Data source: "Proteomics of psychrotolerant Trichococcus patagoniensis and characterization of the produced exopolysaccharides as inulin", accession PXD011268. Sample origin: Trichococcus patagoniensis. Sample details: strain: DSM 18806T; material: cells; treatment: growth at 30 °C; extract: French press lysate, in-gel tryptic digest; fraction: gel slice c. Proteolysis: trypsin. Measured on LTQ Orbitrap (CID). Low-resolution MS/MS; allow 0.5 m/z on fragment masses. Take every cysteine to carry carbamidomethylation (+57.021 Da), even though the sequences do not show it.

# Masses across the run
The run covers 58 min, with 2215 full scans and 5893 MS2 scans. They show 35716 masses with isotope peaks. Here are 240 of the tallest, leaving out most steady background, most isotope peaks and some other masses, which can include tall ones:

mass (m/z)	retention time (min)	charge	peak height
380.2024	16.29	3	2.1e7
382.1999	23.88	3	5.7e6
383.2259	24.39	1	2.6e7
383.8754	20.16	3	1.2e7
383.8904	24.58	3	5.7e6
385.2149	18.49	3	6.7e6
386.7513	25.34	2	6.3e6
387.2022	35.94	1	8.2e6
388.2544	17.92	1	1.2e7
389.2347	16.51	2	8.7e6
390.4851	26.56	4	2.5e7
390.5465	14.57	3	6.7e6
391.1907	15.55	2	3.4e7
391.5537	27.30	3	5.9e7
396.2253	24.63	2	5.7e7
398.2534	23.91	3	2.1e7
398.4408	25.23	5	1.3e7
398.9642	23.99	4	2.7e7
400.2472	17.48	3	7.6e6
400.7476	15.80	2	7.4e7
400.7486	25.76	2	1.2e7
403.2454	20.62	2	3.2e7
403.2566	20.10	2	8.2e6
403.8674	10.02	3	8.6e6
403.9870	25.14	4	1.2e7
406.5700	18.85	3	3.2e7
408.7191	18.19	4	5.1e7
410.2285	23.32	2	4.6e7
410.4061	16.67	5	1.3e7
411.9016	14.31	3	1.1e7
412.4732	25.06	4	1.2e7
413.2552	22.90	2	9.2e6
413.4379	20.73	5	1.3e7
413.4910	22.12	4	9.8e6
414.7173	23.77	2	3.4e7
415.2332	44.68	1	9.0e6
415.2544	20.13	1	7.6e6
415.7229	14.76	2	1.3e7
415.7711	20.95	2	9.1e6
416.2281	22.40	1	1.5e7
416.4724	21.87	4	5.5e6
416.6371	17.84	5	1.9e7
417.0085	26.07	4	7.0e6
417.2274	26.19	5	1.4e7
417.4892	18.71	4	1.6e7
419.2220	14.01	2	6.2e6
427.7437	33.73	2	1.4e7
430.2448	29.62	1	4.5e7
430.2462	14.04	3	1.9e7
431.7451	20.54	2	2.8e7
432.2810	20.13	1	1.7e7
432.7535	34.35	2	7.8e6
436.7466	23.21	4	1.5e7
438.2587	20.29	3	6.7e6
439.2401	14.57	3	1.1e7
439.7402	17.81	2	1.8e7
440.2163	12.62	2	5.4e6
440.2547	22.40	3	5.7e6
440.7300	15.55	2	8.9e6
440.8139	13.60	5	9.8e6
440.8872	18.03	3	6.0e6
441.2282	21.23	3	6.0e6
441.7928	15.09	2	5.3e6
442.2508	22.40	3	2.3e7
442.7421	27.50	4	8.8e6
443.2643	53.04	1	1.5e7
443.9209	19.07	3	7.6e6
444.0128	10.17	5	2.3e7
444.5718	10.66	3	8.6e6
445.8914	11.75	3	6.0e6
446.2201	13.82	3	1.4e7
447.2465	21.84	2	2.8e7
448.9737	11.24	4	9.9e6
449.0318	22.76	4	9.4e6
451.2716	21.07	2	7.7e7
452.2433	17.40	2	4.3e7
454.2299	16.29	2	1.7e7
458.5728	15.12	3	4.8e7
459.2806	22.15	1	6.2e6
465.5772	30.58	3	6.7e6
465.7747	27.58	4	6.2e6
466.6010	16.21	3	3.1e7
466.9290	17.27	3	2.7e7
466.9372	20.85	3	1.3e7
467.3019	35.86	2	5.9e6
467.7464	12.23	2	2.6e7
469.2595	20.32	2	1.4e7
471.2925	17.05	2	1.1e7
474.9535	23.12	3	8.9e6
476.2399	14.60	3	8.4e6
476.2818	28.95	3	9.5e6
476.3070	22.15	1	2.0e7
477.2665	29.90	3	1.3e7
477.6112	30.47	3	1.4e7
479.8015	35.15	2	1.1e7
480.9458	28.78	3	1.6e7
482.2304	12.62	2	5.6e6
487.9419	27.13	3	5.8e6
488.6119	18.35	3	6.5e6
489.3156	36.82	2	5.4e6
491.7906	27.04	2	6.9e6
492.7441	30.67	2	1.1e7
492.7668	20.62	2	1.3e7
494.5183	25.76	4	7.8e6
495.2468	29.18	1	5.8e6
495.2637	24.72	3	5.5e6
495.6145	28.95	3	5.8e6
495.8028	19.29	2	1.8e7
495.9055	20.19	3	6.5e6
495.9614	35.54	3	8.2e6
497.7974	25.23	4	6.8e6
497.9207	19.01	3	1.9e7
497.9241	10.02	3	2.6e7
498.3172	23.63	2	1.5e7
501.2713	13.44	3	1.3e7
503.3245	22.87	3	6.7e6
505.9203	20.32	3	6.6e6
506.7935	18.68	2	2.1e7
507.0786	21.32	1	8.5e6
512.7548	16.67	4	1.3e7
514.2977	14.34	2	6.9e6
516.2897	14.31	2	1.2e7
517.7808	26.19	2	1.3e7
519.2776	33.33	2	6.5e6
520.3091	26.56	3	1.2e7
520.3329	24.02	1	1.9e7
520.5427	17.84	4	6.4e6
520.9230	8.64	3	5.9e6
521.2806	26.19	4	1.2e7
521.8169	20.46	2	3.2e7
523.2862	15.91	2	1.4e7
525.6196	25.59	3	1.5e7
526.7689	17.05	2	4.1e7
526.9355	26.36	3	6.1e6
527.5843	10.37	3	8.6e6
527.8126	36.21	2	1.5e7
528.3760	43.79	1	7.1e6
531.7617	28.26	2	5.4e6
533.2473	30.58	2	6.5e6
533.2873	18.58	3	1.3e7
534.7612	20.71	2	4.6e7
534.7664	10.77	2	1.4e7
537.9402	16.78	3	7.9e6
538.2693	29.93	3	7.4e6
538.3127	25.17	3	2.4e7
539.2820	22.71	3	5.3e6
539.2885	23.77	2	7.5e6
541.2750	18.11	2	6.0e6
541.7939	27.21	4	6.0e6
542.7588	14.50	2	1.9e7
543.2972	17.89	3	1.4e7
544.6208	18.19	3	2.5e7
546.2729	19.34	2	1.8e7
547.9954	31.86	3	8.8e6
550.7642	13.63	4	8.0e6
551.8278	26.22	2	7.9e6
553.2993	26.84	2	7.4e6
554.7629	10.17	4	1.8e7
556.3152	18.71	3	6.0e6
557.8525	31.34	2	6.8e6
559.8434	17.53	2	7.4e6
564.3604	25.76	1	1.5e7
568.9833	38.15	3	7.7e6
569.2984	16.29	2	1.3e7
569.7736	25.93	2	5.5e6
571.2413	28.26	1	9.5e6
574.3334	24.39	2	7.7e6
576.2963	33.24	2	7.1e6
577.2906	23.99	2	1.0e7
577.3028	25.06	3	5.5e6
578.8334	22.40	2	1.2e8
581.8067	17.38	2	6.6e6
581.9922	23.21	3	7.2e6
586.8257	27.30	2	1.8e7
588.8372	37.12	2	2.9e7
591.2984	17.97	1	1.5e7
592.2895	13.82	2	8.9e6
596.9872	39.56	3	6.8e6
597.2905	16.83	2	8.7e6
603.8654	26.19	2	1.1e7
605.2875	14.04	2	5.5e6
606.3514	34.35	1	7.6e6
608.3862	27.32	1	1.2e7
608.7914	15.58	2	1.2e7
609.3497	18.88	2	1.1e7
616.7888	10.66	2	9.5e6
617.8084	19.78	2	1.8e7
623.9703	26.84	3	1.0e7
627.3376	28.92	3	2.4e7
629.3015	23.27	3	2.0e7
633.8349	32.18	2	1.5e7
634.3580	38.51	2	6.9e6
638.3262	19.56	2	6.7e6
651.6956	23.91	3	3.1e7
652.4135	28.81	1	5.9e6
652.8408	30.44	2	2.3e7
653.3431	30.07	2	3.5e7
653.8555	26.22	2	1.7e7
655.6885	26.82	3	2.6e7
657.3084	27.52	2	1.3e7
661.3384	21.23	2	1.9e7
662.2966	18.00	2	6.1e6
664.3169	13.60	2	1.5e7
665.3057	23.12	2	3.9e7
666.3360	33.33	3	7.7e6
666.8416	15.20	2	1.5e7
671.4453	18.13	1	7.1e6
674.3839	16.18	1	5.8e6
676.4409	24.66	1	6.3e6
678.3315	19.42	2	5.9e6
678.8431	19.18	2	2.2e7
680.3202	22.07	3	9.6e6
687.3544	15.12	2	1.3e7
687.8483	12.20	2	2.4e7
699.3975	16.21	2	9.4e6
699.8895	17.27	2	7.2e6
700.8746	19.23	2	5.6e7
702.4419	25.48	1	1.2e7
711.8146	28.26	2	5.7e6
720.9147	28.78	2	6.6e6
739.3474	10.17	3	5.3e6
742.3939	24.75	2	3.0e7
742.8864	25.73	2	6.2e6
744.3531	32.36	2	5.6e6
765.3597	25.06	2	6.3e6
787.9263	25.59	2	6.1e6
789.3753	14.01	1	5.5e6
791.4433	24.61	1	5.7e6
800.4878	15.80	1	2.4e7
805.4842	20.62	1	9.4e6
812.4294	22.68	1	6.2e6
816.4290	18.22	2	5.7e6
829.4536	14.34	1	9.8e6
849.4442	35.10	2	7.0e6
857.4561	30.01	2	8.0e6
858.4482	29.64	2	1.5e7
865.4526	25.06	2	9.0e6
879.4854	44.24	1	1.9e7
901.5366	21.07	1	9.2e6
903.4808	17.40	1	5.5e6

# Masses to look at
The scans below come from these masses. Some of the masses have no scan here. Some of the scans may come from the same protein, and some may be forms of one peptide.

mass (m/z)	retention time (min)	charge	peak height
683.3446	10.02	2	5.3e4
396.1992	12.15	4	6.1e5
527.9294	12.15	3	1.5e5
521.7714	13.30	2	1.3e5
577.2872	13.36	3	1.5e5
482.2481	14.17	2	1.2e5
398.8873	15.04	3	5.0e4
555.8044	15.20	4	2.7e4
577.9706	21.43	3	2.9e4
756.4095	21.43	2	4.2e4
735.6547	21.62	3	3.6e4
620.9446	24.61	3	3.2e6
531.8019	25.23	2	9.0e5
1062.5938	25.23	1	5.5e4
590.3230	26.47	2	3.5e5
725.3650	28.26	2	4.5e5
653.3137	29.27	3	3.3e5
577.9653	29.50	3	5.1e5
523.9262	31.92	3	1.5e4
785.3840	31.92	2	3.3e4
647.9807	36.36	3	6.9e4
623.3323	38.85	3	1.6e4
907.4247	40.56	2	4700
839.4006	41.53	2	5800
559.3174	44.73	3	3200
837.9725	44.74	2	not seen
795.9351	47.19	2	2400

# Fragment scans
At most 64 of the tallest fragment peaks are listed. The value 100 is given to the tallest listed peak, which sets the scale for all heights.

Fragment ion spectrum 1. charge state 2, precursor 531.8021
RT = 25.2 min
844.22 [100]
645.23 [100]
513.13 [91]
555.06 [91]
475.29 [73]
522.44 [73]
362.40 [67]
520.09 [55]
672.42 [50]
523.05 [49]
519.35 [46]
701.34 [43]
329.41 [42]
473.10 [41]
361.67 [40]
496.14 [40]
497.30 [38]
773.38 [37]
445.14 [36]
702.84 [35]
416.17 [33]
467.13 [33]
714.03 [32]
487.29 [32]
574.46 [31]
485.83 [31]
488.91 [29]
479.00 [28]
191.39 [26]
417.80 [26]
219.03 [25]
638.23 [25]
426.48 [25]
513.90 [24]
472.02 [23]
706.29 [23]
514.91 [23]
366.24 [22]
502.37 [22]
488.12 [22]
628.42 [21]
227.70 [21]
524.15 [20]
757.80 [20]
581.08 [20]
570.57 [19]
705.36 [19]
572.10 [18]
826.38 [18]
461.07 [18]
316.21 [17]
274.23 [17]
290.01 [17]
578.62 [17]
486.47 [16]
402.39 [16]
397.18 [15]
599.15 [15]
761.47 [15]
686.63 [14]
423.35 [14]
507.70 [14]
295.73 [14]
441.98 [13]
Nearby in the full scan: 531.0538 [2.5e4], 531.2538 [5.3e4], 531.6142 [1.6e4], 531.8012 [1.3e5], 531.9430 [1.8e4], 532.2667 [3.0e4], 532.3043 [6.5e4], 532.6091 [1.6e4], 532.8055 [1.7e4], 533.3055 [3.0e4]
Putative peptide: FAAQAVLGSAK - 0.99
Protein: Pyrroline-5-carboxylate reductase (proC, A0A2T5IQG6)
Annotated peaks:
ion	m/z
y4	362.40
y5	475.29
y6	574.46
y7	645.23
y8	773.38
y9	844.22
b2	219.03
b3	290.01
b7	701.34
y9-H2O	826.38
precursor-H2O(2+)	523.05

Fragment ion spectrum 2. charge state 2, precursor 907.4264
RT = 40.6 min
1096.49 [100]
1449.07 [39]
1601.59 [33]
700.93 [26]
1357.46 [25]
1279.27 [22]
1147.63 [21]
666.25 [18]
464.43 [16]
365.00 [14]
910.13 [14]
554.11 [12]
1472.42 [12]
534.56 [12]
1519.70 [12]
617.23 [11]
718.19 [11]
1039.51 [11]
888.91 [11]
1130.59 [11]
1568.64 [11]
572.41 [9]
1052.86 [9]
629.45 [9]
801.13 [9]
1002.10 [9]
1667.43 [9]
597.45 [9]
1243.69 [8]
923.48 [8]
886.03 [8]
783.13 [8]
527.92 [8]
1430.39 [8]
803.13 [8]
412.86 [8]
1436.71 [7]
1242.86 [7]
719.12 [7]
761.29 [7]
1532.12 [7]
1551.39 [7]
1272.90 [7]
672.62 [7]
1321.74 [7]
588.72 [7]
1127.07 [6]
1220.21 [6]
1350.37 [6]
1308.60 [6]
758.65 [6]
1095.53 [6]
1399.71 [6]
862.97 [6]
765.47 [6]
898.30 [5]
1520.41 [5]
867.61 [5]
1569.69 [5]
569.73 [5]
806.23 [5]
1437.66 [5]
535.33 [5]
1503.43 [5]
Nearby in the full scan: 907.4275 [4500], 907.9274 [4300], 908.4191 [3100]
Putative peptide: VLEDNFGEDEMAVAFK - 0.99
Protein: Amino acid ABC transporter substrate-binding protein (PAAT family) (C8U37_101158, A0A2T5IR90)
Annotated peaks:
ion	m/z
y3	365.00
y4	464.43
y6	666.25
y8	910.13
y9	1039.51
y10	1096.49
y11	1243.69
y12	1357.46
y13	1472.42
y14	1601.59
y14(2+)	801.13
b6	718.19
b11	1279.27
b12	1350.37
b14	1520.41
b15	1667.43
b5-NH3	554.11
b14-NH3	1503.43
precursor-H2O(2+)	898.30

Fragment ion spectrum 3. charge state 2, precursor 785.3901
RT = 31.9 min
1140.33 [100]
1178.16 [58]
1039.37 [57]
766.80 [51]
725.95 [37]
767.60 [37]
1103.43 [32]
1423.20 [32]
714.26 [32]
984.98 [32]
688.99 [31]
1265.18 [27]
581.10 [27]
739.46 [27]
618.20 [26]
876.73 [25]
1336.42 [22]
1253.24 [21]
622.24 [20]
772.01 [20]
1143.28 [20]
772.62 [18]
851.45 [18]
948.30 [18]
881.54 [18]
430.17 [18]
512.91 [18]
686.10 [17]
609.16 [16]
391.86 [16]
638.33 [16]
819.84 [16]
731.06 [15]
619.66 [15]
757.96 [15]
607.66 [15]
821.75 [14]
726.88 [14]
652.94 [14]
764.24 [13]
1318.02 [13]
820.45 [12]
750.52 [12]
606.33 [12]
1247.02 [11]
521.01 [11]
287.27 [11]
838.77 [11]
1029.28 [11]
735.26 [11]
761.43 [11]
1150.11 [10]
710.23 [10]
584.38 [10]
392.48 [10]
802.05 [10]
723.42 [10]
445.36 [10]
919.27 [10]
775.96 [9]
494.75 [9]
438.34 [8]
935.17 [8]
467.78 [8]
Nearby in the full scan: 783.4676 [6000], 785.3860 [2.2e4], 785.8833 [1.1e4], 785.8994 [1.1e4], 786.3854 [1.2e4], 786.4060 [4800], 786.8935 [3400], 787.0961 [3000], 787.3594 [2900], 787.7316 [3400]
Putative peptide: TSQITSAMQMVSASK - 0.99
Protein: ATP synthase gamma chain (atpG, A0A2T5IN58)
Annotated peaks:
ion	m/z
y4	391.86
y6	622.24
y10	1039.37
y11	1140.33
y12	1253.24
b4	430.17
b6	618.20
b7	688.99
b9	948.30
b11	1178.16
b13	1336.42
b14	1423.20
y9-NH3	935.17
b8-H2O	802.05

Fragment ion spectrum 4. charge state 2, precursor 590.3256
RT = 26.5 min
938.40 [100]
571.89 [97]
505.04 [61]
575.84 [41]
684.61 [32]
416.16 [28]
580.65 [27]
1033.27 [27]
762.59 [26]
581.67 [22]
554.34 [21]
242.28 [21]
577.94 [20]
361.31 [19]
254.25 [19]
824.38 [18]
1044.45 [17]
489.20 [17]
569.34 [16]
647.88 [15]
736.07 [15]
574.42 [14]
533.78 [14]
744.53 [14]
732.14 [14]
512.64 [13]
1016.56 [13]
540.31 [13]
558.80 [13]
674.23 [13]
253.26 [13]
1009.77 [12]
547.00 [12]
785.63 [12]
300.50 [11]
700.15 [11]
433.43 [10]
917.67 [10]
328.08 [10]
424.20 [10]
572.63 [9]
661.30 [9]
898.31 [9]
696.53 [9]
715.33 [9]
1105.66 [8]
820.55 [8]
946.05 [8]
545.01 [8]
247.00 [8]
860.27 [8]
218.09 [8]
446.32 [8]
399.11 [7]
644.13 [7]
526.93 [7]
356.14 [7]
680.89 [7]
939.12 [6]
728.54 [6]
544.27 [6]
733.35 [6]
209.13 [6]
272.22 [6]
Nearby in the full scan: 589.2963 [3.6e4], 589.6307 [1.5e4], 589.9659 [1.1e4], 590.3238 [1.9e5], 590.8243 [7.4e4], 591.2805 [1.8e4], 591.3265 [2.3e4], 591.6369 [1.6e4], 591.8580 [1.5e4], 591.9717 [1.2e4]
Putative peptide: GLAGGYNSSILK - 0.99
Protein: ATP synthase gamma chain (atpG, A0A2T5IN58)
Annotated peaks:
ion	m/z
y6	661.30
y7	824.38
y9	938.40
y10(2+)	505.04
b11	1033.27
a5	328.08

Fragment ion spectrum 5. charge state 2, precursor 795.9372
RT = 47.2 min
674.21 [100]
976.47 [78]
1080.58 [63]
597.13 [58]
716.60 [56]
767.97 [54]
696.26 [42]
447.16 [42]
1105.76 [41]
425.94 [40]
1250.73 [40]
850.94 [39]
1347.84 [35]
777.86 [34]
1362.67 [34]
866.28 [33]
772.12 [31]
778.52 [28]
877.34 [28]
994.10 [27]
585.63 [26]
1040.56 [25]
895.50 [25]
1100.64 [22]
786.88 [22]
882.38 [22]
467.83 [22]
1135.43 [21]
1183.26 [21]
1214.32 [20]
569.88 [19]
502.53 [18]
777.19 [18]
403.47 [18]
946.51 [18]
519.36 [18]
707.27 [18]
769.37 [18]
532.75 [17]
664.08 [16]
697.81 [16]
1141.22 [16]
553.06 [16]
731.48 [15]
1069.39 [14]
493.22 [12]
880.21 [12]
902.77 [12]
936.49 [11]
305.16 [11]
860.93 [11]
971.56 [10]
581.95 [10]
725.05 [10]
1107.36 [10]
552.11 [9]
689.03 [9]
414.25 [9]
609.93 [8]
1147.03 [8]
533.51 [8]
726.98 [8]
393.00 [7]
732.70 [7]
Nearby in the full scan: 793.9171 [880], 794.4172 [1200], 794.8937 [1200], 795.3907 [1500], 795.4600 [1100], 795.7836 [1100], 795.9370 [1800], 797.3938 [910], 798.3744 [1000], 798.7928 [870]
Putative peptide: AATPGLLTAVVFGM(ox)AR - 0.99
Protein: Phosphate transport system permease protein (C8U37_106147, A0A2T5IMH9)
Annotated peaks:
ion	m/z
y3	393.00
y5	597.13
y6	696.26
y8	866.28
y10	1080.58
y12	1250.73
y13	1347.84
y13(2+)	674.21
y14(2+)	725.05
b10	895.50
b6-H2O	493.22
b8-H2O	707.27
b10-H2O	877.34
b11-H2O	976.47
b9-H2O or y7-NH3	778.52
precursor-H2O(2+)	786.88

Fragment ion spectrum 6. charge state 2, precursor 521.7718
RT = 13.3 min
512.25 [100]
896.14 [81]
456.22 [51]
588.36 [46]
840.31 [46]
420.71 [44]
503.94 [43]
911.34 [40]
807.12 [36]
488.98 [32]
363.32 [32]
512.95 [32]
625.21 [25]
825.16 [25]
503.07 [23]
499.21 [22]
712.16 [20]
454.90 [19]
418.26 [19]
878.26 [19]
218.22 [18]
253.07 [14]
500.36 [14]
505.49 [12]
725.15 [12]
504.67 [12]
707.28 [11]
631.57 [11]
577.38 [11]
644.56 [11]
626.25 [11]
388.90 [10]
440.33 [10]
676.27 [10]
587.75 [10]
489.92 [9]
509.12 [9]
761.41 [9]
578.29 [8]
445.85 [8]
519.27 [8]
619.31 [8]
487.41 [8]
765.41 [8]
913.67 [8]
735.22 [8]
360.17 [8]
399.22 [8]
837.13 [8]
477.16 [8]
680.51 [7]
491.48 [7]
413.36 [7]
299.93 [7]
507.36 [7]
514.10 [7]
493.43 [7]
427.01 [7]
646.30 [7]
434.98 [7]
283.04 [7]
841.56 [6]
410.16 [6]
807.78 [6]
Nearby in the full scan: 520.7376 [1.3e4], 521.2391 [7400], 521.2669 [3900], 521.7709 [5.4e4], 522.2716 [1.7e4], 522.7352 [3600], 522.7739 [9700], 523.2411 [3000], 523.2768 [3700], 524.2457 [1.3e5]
Putative peptide: MADHAVSIAK - 0.99
Protein: Phosphate-specific transport system accessory protein PhoU (C8U37_106149, A0A2T5IMH4)
Annotated peaks:
ion	m/z
y2	218.22
y4	418.26
y6	588.36
y7	725.15
y7(2+)	363.32
y8	840.31
y8(2+)	420.71
y9	911.34
y9(2+)	456.22
b4	454.90
b6	625.21
b7	712.16
b8	825.16
b9	896.14
y5-H2O	499.21
y7-H2O	707.28
b3-H2O	299.93
b9-H2O	878.26
a4	427.01
precursor-H2O(2+)	512.95
b6 isotope	626.25

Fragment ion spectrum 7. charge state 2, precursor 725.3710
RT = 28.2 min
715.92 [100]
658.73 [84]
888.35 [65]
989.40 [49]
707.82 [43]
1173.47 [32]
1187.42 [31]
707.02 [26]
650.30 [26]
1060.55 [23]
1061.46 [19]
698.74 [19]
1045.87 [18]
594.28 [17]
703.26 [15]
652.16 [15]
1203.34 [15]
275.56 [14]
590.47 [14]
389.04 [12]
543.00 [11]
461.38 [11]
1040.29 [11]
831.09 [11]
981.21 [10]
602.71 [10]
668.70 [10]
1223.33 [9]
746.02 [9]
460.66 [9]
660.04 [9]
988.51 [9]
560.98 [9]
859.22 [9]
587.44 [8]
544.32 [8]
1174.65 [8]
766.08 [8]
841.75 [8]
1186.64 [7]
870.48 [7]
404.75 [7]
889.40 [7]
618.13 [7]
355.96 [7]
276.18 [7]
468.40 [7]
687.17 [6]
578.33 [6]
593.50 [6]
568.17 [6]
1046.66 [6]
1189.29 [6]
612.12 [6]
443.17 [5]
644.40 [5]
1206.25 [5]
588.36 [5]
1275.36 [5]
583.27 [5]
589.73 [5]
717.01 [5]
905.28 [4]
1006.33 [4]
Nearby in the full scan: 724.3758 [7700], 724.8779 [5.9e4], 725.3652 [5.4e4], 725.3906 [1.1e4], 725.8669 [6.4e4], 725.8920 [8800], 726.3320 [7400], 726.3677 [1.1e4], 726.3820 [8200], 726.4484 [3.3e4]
Putative peptide: IIELNTNNKFED - 0.98
Protein: Phosphate-specific transport system accessory protein PhoU (C8U37_106149, A0A2T5IMH4)
Annotated peaks:
ion	m/z
y5	652.16
y6	766.08
y8	981.21
y10	1223.33
y10(2+)	612.12
y11(2+)	668.70
b3	355.96
b5	583.27
b9	1040.29
b10	1187.42
b10(2+)	594.28
b11(2+)	658.73
y10-NH3	1206.25
precursor-H2O(2+)	715.92

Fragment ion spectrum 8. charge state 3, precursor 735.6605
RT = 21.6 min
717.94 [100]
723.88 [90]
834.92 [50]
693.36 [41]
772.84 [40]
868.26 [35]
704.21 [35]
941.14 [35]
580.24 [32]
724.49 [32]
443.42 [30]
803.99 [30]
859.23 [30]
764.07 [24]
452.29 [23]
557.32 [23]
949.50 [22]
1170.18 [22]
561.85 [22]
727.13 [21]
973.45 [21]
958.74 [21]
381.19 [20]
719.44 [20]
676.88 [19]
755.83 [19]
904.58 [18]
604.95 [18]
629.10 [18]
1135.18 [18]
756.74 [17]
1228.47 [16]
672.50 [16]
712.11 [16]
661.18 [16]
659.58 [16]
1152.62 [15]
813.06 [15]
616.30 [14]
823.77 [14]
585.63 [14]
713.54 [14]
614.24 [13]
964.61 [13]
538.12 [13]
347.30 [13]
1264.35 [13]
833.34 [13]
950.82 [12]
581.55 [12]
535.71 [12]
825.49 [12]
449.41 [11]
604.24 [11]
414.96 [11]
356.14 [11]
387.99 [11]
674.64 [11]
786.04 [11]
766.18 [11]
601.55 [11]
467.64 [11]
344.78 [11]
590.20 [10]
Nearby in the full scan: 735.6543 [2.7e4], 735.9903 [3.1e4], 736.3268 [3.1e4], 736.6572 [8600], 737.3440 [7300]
Putative peptide: SATDNATNM(ox)INDM(ox)TIQYNR - 0.99
Protein: ATP synthase gamma chain (atpG, A0A2T5IN58)
Annotated peaks:
ion	m/z
y3	452.29
y4	580.24
y5	693.36
y7	941.14
y9(2+)	585.63
y12(2+)	772.84
y13(2+)	823.77
y14(2+)	859.23
y16(2+)	973.45
b7	661.18
b12	1264.35
b16-H2O(2+)	868.26

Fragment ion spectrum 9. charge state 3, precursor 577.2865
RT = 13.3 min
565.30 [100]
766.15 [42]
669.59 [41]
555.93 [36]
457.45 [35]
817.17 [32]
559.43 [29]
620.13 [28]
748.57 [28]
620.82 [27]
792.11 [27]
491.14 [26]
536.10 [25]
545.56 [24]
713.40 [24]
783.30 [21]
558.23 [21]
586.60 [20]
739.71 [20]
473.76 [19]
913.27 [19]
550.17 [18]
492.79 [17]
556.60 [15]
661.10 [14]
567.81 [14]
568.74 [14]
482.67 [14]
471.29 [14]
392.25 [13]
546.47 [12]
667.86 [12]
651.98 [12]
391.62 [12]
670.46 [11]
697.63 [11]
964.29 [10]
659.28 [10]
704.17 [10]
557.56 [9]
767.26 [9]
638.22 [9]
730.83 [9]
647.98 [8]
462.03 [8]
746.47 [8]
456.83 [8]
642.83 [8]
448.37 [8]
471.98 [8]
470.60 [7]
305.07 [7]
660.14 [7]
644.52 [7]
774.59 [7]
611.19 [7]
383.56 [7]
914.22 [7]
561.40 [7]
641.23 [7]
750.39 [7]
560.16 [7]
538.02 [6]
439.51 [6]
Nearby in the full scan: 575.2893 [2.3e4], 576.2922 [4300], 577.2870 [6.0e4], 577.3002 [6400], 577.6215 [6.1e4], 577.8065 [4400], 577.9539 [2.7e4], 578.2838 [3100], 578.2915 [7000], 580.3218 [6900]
Putative peptide: KTSQITSAM(ox)QM(ox)VSASK - 0.99
Protein: ATP synthase gamma chain (atpG, A0A2T5IN58)
Annotated peaks:
ion	m/z
y3	305.07
y5	491.14
y6	638.22
y7	766.15
y7(2+)	383.56
y8	913.27
y8(2+)	457.45
y9(2+)	492.79
y10(2+)	536.10
y11(2+)	586.60
b5	558.23
b6	659.28
b9	964.29
b9(2+)	482.67
b12(2+)	669.59
b13(2+)	713.40
b6-H2O	641.23
b9-H2O(2+)	473.76
b11-H2O(2+)	611.19
b13-H2O(2+)	704.17
b14-H2O(2+)	739.71
b15-H2O(2+)	783.30
b11(2+) or y6-H2O	620.13
y7 isotope	767.26
y8 isotope	914.22

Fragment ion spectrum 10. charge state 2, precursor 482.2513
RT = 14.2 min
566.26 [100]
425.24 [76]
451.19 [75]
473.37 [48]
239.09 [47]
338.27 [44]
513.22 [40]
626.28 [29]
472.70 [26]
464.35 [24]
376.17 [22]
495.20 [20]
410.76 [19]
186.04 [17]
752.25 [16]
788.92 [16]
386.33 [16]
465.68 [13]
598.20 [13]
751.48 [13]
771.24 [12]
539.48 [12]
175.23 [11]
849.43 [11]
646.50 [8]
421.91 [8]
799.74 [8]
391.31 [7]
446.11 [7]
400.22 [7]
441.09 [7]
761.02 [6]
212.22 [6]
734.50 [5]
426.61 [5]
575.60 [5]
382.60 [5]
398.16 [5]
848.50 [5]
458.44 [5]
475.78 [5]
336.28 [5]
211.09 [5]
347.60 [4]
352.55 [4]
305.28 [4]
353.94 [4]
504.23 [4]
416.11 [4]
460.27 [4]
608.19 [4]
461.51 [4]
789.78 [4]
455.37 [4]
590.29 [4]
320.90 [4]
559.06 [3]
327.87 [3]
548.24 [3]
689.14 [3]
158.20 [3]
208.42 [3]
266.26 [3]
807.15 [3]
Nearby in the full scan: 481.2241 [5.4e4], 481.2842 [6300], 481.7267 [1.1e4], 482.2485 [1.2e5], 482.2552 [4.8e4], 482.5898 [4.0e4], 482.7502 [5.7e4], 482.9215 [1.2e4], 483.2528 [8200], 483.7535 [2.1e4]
Putative peptide: (pyro)-QTGKDIYR - 0.99
Protein: Amino acid ABC transporter substrate-binding protein (PAAT family) (C8U37_101158, A0A2T5IR90)
Annotated peaks:
ion	m/z
y1	175.23
y2	338.27
y3	451.19
y4	566.26
y6	751.48
y6(2+)	376.17
b4	398.16
b5	513.22
b6	626.28
y4-H2O	548.24
b5-H2O	495.20
b6-H2O	608.19
b7-H2O	771.24
a6	598.20
precursor-H2O(2+)	473.37

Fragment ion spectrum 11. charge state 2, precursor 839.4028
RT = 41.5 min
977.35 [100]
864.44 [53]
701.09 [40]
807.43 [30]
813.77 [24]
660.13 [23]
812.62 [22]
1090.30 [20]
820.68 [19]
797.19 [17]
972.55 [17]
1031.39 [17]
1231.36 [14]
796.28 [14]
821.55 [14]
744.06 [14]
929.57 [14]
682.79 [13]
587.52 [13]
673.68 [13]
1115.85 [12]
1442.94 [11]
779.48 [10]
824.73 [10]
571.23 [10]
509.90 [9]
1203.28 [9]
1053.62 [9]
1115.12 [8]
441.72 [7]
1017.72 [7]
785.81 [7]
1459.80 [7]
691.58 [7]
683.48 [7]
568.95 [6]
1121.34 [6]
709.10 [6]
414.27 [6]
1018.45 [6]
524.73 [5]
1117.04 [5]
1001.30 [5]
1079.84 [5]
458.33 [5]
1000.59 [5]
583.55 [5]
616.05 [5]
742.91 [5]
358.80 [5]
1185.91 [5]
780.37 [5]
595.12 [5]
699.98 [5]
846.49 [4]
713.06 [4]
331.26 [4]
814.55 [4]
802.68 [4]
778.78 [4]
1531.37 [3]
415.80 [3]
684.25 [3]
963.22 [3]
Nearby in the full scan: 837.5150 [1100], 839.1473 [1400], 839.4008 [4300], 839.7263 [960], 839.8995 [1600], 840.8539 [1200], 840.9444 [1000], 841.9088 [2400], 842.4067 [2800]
Putative peptide: DDNNEIIGFDVDLAK - 0.99
Protein: Amino acid ABC transporter substrate-binding protein (PAAT family) (C8U37_101158, A0A2T5IR90)
Annotated peaks:
ion	m/z
y3	331.26
y6	660.13
y7	807.43
y8	864.44
y9	977.35
y10	1090.30
b6	701.09
b9	1018.45
b14	1531.37
b5-NH3	571.23
b7-H2O	796.28
b7-NH3	797.19
b9-NH3	1001.30
b10-H2O	1115.12

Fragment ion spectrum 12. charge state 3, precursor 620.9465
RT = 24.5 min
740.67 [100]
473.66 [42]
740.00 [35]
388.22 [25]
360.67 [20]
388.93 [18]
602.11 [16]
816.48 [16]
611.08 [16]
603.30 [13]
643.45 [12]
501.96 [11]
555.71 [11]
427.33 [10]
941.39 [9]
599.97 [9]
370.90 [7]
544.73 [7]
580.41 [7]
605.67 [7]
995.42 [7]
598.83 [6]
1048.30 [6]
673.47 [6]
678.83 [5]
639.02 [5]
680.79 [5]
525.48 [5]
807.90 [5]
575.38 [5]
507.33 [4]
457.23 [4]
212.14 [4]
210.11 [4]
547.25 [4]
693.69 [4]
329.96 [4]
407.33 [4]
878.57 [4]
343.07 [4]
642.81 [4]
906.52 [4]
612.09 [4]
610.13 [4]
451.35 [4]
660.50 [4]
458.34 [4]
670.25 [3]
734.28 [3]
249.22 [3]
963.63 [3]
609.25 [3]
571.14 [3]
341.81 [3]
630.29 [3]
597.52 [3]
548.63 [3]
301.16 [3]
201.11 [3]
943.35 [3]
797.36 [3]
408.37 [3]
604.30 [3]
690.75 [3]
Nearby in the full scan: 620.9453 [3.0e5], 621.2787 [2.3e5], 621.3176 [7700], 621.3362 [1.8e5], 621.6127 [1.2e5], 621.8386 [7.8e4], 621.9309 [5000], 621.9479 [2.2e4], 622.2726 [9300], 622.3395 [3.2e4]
Putative peptide: no reliable match

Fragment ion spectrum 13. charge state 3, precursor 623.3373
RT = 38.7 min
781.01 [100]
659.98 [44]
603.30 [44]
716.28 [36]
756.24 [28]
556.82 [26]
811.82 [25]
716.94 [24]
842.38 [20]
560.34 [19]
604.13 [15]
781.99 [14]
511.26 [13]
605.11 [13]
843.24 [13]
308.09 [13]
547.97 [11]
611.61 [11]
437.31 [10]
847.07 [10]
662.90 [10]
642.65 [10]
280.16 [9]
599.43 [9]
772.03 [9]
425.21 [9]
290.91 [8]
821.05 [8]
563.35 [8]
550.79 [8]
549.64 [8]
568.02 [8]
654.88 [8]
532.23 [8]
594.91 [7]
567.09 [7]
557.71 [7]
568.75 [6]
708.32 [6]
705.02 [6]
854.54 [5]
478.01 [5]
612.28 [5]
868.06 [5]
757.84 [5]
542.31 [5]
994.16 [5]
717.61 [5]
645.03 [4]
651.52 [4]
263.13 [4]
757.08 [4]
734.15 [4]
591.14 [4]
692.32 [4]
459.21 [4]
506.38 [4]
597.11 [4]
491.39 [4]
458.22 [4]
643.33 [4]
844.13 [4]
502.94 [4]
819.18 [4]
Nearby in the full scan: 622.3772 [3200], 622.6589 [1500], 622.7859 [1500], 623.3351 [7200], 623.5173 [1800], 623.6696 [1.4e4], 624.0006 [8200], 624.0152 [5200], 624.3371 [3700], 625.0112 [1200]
Putative peptide: CFELIALHQPVTGNLR - 0.99
Protein: Phosphate-specific transport system accessory protein PhoU (C8U37_106149, A0A2T5IMH4)
Annotated peaks:
ion	m/z
y4	459.21
y5	560.34
y7	756.24
y9(2+)	511.26
y10(2+)	568.02
y11(2+)	603.30
y12(2+)	659.98
y14(2+)	781.01
y15(2+)	854.54
b2	308.09
b9(2+)	556.82
b11(2+)	654.88
y14-H2O(2+)	772.03
b4-H2O	532.23
b9-H2O(2+)	547.97
a2	280.16
y13(2+) or b6-H2O	716.28
y7 isotope	757.08

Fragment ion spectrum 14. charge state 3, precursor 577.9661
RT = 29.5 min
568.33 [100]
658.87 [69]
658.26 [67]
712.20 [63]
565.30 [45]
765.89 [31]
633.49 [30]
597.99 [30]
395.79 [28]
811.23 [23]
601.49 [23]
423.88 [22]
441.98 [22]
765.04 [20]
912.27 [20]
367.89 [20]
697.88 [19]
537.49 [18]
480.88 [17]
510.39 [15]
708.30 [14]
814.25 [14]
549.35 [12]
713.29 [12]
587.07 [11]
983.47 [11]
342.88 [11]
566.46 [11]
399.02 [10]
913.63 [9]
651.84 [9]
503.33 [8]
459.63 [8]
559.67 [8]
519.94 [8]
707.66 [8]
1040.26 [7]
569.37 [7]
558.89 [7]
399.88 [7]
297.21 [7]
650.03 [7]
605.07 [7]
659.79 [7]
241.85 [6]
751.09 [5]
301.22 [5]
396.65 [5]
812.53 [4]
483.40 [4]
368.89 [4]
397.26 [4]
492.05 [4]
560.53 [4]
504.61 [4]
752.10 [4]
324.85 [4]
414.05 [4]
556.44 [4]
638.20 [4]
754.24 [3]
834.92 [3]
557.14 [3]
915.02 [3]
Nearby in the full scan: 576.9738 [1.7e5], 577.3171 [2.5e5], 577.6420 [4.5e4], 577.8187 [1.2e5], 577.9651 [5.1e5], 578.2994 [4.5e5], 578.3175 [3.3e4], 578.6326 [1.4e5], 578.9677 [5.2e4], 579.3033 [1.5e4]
Putative peptide: NSDIEAAIAEQSEKVK - 0.90
Protein: Phosphate-specific transport system accessory protein PhoU (C8U37_106149, A0A2T5IMH4)
Annotated peaks:
ion	m/z
y4	503.33
y12(2+)	651.84
y13(2+)	708.30
y14(2+)	765.89
b8	814.25

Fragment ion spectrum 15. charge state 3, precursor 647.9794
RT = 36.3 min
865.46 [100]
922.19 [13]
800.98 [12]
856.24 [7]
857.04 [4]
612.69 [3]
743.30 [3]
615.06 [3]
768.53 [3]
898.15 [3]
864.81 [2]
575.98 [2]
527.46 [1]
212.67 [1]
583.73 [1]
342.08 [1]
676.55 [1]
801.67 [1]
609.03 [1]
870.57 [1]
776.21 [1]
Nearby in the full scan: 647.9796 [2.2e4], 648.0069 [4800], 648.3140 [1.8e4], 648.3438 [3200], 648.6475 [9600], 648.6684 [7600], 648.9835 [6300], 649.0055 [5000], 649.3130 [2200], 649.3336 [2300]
Putative peptide: VLEDNFGEDEMAVAFKK - 0.90
Protein: Amino acid ABC transporter substrate-binding protein (PAAT family) (C8U37_101158, A0A2T5IR90)
Annotated peaks:
ion	m/z
y11(2+)	612.69
y13(2+)	743.30
y14(2+)	800.98
y15(2+)	865.46
y16(2+)	922.19
y16(3+)	615.06
y15-H2O(2+)	856.24

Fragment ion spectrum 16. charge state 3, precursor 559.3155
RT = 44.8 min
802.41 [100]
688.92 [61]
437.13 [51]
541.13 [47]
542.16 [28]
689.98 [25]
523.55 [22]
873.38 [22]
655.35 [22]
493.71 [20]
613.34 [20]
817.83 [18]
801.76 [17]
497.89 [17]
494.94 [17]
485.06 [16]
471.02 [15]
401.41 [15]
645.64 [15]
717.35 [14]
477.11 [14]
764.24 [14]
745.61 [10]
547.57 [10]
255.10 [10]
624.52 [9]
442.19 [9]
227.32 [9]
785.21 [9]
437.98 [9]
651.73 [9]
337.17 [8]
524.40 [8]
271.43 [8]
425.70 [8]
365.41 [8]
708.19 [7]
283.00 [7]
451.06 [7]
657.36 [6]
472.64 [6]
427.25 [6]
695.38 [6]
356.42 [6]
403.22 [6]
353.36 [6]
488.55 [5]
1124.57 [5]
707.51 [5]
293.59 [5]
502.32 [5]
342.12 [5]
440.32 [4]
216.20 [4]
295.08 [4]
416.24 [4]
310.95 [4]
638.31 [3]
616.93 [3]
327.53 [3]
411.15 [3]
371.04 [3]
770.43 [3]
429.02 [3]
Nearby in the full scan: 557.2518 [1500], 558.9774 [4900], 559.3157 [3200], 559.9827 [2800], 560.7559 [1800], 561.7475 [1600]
Putative peptide: TAQQLFIPMTIGGGIK picked at isotope +1 - 0.80
Protein: Imidazole glycerol phosphate synthase subunit HisF (hisF, A0A2T5IDB3), if the peptide is right
Annotated peaks:
ion	m/z
y5(2+)	216.20
y9	873.38
y9(2+)	437.13
y10(2+)	493.71
b4	429.02
b7	802.41
b12(2+)	651.73
b14(2+)	708.19
b3-H2O	283.00
b4-H2O	411.15

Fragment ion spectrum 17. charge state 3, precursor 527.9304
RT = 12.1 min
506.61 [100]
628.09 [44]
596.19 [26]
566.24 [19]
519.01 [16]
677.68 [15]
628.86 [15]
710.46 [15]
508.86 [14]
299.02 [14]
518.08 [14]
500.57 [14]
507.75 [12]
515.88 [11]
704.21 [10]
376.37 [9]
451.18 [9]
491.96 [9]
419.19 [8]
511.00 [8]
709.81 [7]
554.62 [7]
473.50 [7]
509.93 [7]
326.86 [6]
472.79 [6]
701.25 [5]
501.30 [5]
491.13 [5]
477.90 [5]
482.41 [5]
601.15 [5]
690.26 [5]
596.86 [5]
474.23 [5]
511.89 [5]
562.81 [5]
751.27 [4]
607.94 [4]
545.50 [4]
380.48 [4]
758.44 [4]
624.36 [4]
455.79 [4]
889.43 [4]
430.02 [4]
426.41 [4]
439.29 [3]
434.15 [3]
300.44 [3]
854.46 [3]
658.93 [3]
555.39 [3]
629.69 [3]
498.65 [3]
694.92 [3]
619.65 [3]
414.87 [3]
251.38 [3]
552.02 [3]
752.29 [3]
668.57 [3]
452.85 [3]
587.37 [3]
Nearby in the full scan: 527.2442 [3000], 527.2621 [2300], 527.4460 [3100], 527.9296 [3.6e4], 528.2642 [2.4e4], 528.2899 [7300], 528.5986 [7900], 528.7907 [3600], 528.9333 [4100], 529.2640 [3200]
Against scan 10, the neutral mass is about 618.28 Da heavier. Recurring here: that scan's y3, y4, y6 and y6(2+).
Putative peptide: YYM(ox)KQTGKDIYR - 0.99
Protein: Amino acid ABC transporter substrate-binding protein (PAAT family) (C8U37_101158, A0A2T5IR90)
Annotated peaks:
ion	m/z
y3	451.18
y4	566.24
y6	751.27
y6(2+)	376.37
y10(2+)	628.09
y10(3+)	419.19
y11(2+)	709.81
b3	474.23
b8(2+)	508.86
b11(2+)	704.21
a2	299.02
y6 isotope	752.29

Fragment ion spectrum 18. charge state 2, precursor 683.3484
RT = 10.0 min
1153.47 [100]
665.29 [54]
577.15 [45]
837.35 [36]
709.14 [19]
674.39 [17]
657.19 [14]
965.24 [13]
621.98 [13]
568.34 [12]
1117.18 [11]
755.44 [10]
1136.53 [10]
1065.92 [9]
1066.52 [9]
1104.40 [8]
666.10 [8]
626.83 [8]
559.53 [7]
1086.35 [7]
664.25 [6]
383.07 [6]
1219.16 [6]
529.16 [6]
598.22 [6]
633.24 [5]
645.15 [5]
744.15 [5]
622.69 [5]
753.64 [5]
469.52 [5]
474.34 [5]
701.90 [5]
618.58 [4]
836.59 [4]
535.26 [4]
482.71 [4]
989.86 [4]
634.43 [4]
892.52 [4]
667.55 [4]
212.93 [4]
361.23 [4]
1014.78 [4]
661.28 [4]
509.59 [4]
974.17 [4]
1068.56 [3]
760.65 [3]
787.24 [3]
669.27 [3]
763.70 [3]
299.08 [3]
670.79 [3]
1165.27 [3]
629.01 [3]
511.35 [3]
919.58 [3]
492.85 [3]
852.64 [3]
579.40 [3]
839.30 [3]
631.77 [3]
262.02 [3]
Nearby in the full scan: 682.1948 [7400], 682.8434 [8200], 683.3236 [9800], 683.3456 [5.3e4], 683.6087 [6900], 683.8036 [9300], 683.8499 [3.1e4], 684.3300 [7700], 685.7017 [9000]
Putative peptide: LVSTQQSSSSVDK - 0.99
Protein: Amino acid ABC transporter substrate-binding protein (PAAT family) (C8U37_101158, A0A2T5IR90)
Annotated peaks:
ion	m/z
y2	262.02
y3	361.23
y5	535.26
y6	621.98
y7	709.14
y8	837.35
y9	965.24
y10	1066.52
y11	1153.47
y11(2+)	577.15
b2	212.93
b5	529.16
b6	657.19
b7	744.15
b11	1104.40
y11-NH3	1136.53
y11-H2O(2+)	568.34
b4-H2O	383.07
b11-H2O	1086.35
precursor-H2O(2+)	674.39

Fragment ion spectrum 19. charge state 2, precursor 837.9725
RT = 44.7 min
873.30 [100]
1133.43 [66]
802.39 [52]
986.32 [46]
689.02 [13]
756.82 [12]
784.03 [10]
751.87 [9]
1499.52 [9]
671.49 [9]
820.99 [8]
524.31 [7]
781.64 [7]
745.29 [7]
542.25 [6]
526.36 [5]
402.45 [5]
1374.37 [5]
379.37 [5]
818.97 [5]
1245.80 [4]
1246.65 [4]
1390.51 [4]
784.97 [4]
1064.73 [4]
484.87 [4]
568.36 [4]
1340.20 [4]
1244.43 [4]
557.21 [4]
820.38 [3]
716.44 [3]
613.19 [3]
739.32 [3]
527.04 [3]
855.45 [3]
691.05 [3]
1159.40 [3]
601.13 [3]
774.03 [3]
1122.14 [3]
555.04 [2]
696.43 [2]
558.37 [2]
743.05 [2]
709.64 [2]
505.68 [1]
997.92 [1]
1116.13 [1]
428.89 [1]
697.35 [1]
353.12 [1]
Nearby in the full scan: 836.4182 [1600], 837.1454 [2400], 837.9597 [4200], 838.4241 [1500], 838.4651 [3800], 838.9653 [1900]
Putative peptide: TAQQLFIPMTIGGGIK - 0.90
Protein: Imidazole glycerol phosphate synthase subunit HisF (hisF, A0A2T5IDB3)
Annotated peaks:
ion	m/z
y9	873.30
y10	986.32
y11	1133.43
y14(2+)	751.87
b5	542.25
b6	689.02
b7	802.39
b11	1244.43
y6-NH3	527.04
y9-H2O	855.45
b7-H2O	784.03
b7-H2O isotope	784.97

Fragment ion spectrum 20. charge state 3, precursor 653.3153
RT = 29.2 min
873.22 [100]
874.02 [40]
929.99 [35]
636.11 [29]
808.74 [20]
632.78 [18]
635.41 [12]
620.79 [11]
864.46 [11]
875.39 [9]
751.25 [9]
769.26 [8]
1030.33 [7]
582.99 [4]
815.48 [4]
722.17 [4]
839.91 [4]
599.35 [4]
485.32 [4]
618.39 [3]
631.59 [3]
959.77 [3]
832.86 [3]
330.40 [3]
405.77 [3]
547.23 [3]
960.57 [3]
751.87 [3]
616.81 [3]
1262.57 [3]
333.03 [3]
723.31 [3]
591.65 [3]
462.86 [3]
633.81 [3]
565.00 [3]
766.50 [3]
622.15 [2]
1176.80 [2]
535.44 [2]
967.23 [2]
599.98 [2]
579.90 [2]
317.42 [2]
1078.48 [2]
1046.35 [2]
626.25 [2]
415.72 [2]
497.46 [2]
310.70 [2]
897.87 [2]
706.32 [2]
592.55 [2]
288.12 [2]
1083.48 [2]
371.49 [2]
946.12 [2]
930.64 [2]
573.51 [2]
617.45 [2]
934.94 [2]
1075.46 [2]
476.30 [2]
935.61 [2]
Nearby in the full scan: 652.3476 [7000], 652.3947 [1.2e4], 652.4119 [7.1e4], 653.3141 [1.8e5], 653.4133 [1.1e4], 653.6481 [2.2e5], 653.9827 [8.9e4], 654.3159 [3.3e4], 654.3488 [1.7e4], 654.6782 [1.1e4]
Against scan 15, this peptide measures about 16.01 Da heavier. Shifted by that mass, divided by the ion's charge: scan 15's y11(2+) to 620.79, y13(2+) to 751.25, y14(2+) to 808.74, y15(2+) to 873.22, y16(2+) to 929.99.
Putative peptide: VLEDNFGEDEM(ox)AVAFKK - 0.90
Protein: Amino acid ABC transporter substrate-binding protein (PAAT family) (C8U37_101158, A0A2T5IR90)
Annotated peaks:
ion	m/z
y7(2+)	405.77
y11(2+)	620.79
y13(2+)	751.25
y14(2+)	808.74
y15(2+)	873.22
y16(2+)	929.99
b14(2+)	769.26
y15-H2O(2+)	864.46

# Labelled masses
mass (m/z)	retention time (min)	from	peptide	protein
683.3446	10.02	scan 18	LVSTQQSSSSVDK	Amino acid ABC transporter substrate-binding protein (PAAT family) (A0A2T5IR90)
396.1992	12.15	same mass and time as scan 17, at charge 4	YYM(ox)KQTGKDIYR	Amino acid ABC transporter substrate-binding protein (PAAT family) (A0A2T5IR90)
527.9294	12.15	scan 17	YYM(ox)KQTGKDIYR	Amino acid ABC transporter substrate-binding protein (PAAT family) (A0A2T5IR90)
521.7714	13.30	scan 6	MADHAVSIAK	Phosphate-specific transport system accessory protein PhoU (A0A2T5IMH4)
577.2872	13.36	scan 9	KTSQITSAM(ox)QM(ox)VSASK	atpG
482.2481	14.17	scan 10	(pyro)-QTGKDIYR	Amino acid ABC transporter substrate-binding protein (PAAT family) (A0A2T5IR90)
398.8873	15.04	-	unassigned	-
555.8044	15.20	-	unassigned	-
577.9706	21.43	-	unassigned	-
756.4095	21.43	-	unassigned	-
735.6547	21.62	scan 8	SATDNATNM(ox)INDM(ox)TIQYNR	atpG
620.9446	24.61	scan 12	unassigned	-
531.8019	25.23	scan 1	FAAQAVLGSAK	proC
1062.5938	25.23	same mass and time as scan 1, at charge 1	FAAQAVLGSAK	proC
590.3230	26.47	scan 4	GLAGGYNSSILK	atpG
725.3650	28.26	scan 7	IIELNTNNKFED	Phosphate-specific transport system accessory protein PhoU (A0A2T5IMH4)
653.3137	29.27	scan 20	VLEDNFGEDEM(ox)AVAFKK	Amino acid ABC transporter substrate-binding protein (PAAT family) (A0A2T5IR90)
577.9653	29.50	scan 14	NSDIEAAIAEQSEKVK	Phosphate-specific transport system accessory protein PhoU (A0A2T5IMH4)
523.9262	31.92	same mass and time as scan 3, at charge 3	TSQITSAMQMVSASK	atpG
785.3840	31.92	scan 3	TSQITSAMQMVSASK	atpG
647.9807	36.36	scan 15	VLEDNFGEDEMAVAFKK	Amino acid ABC transporter substrate-binding protein (PAAT family) (A0A2T5IR90)
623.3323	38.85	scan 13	CFELIALHQPVTGNLR	Phosphate-specific transport system accessory protein PhoU (A0A2T5IMH4)
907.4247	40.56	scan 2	VLEDNFGEDEMAVAFK	Amino acid ABC transporter substrate-binding protein (PAAT family) (A0A2T5IR90)
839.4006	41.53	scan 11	DDNNEIIGFDVDLAK	Amino acid ABC transporter substrate-binding protein (PAAT family) (A0A2T5IR90)
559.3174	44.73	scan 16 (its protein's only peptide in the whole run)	TAQQLFIPMTIGGGIK picked at isotope +1 (uncertain)	hisF, if the peptide is right (rests on one peptide)
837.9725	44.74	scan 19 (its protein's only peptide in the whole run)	TAQQLFIPMTIGGGIK	hisF (rests on one peptide)
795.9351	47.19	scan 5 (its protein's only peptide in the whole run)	AATPGLLTAVVFGM(ox)AR	Phosphate transport system permease protein (A0A2T5IMH9) (rests on one peptide)

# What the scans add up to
- Scans 2, 10, 11, 15, 17, 18 and 20: 6 peptides of Amino acid ABC transporter substrate-binding protein (PAAT family) (C8U37_101158, A0A2T5IR90). These scans cover residues 55-69, 146-158 and 204-232 of its 265 residues.
- Scans 3, 4, 8 and 9: 4 peptides of ATP synthase gamma chain (atpG, A0A2T5IN58). These scans cover residues 17-32, 103-114 and 266-284 of its 306 residues.
- Scans 6, 7, 13 and 14: 4 peptides of Phosphate-specific transport system accessory protein PhoU (C8U37_106149, A0A2T5IMH4). These scans cover residues 63-78, 93-102, 113-128 and 213-224 of its 224 residues.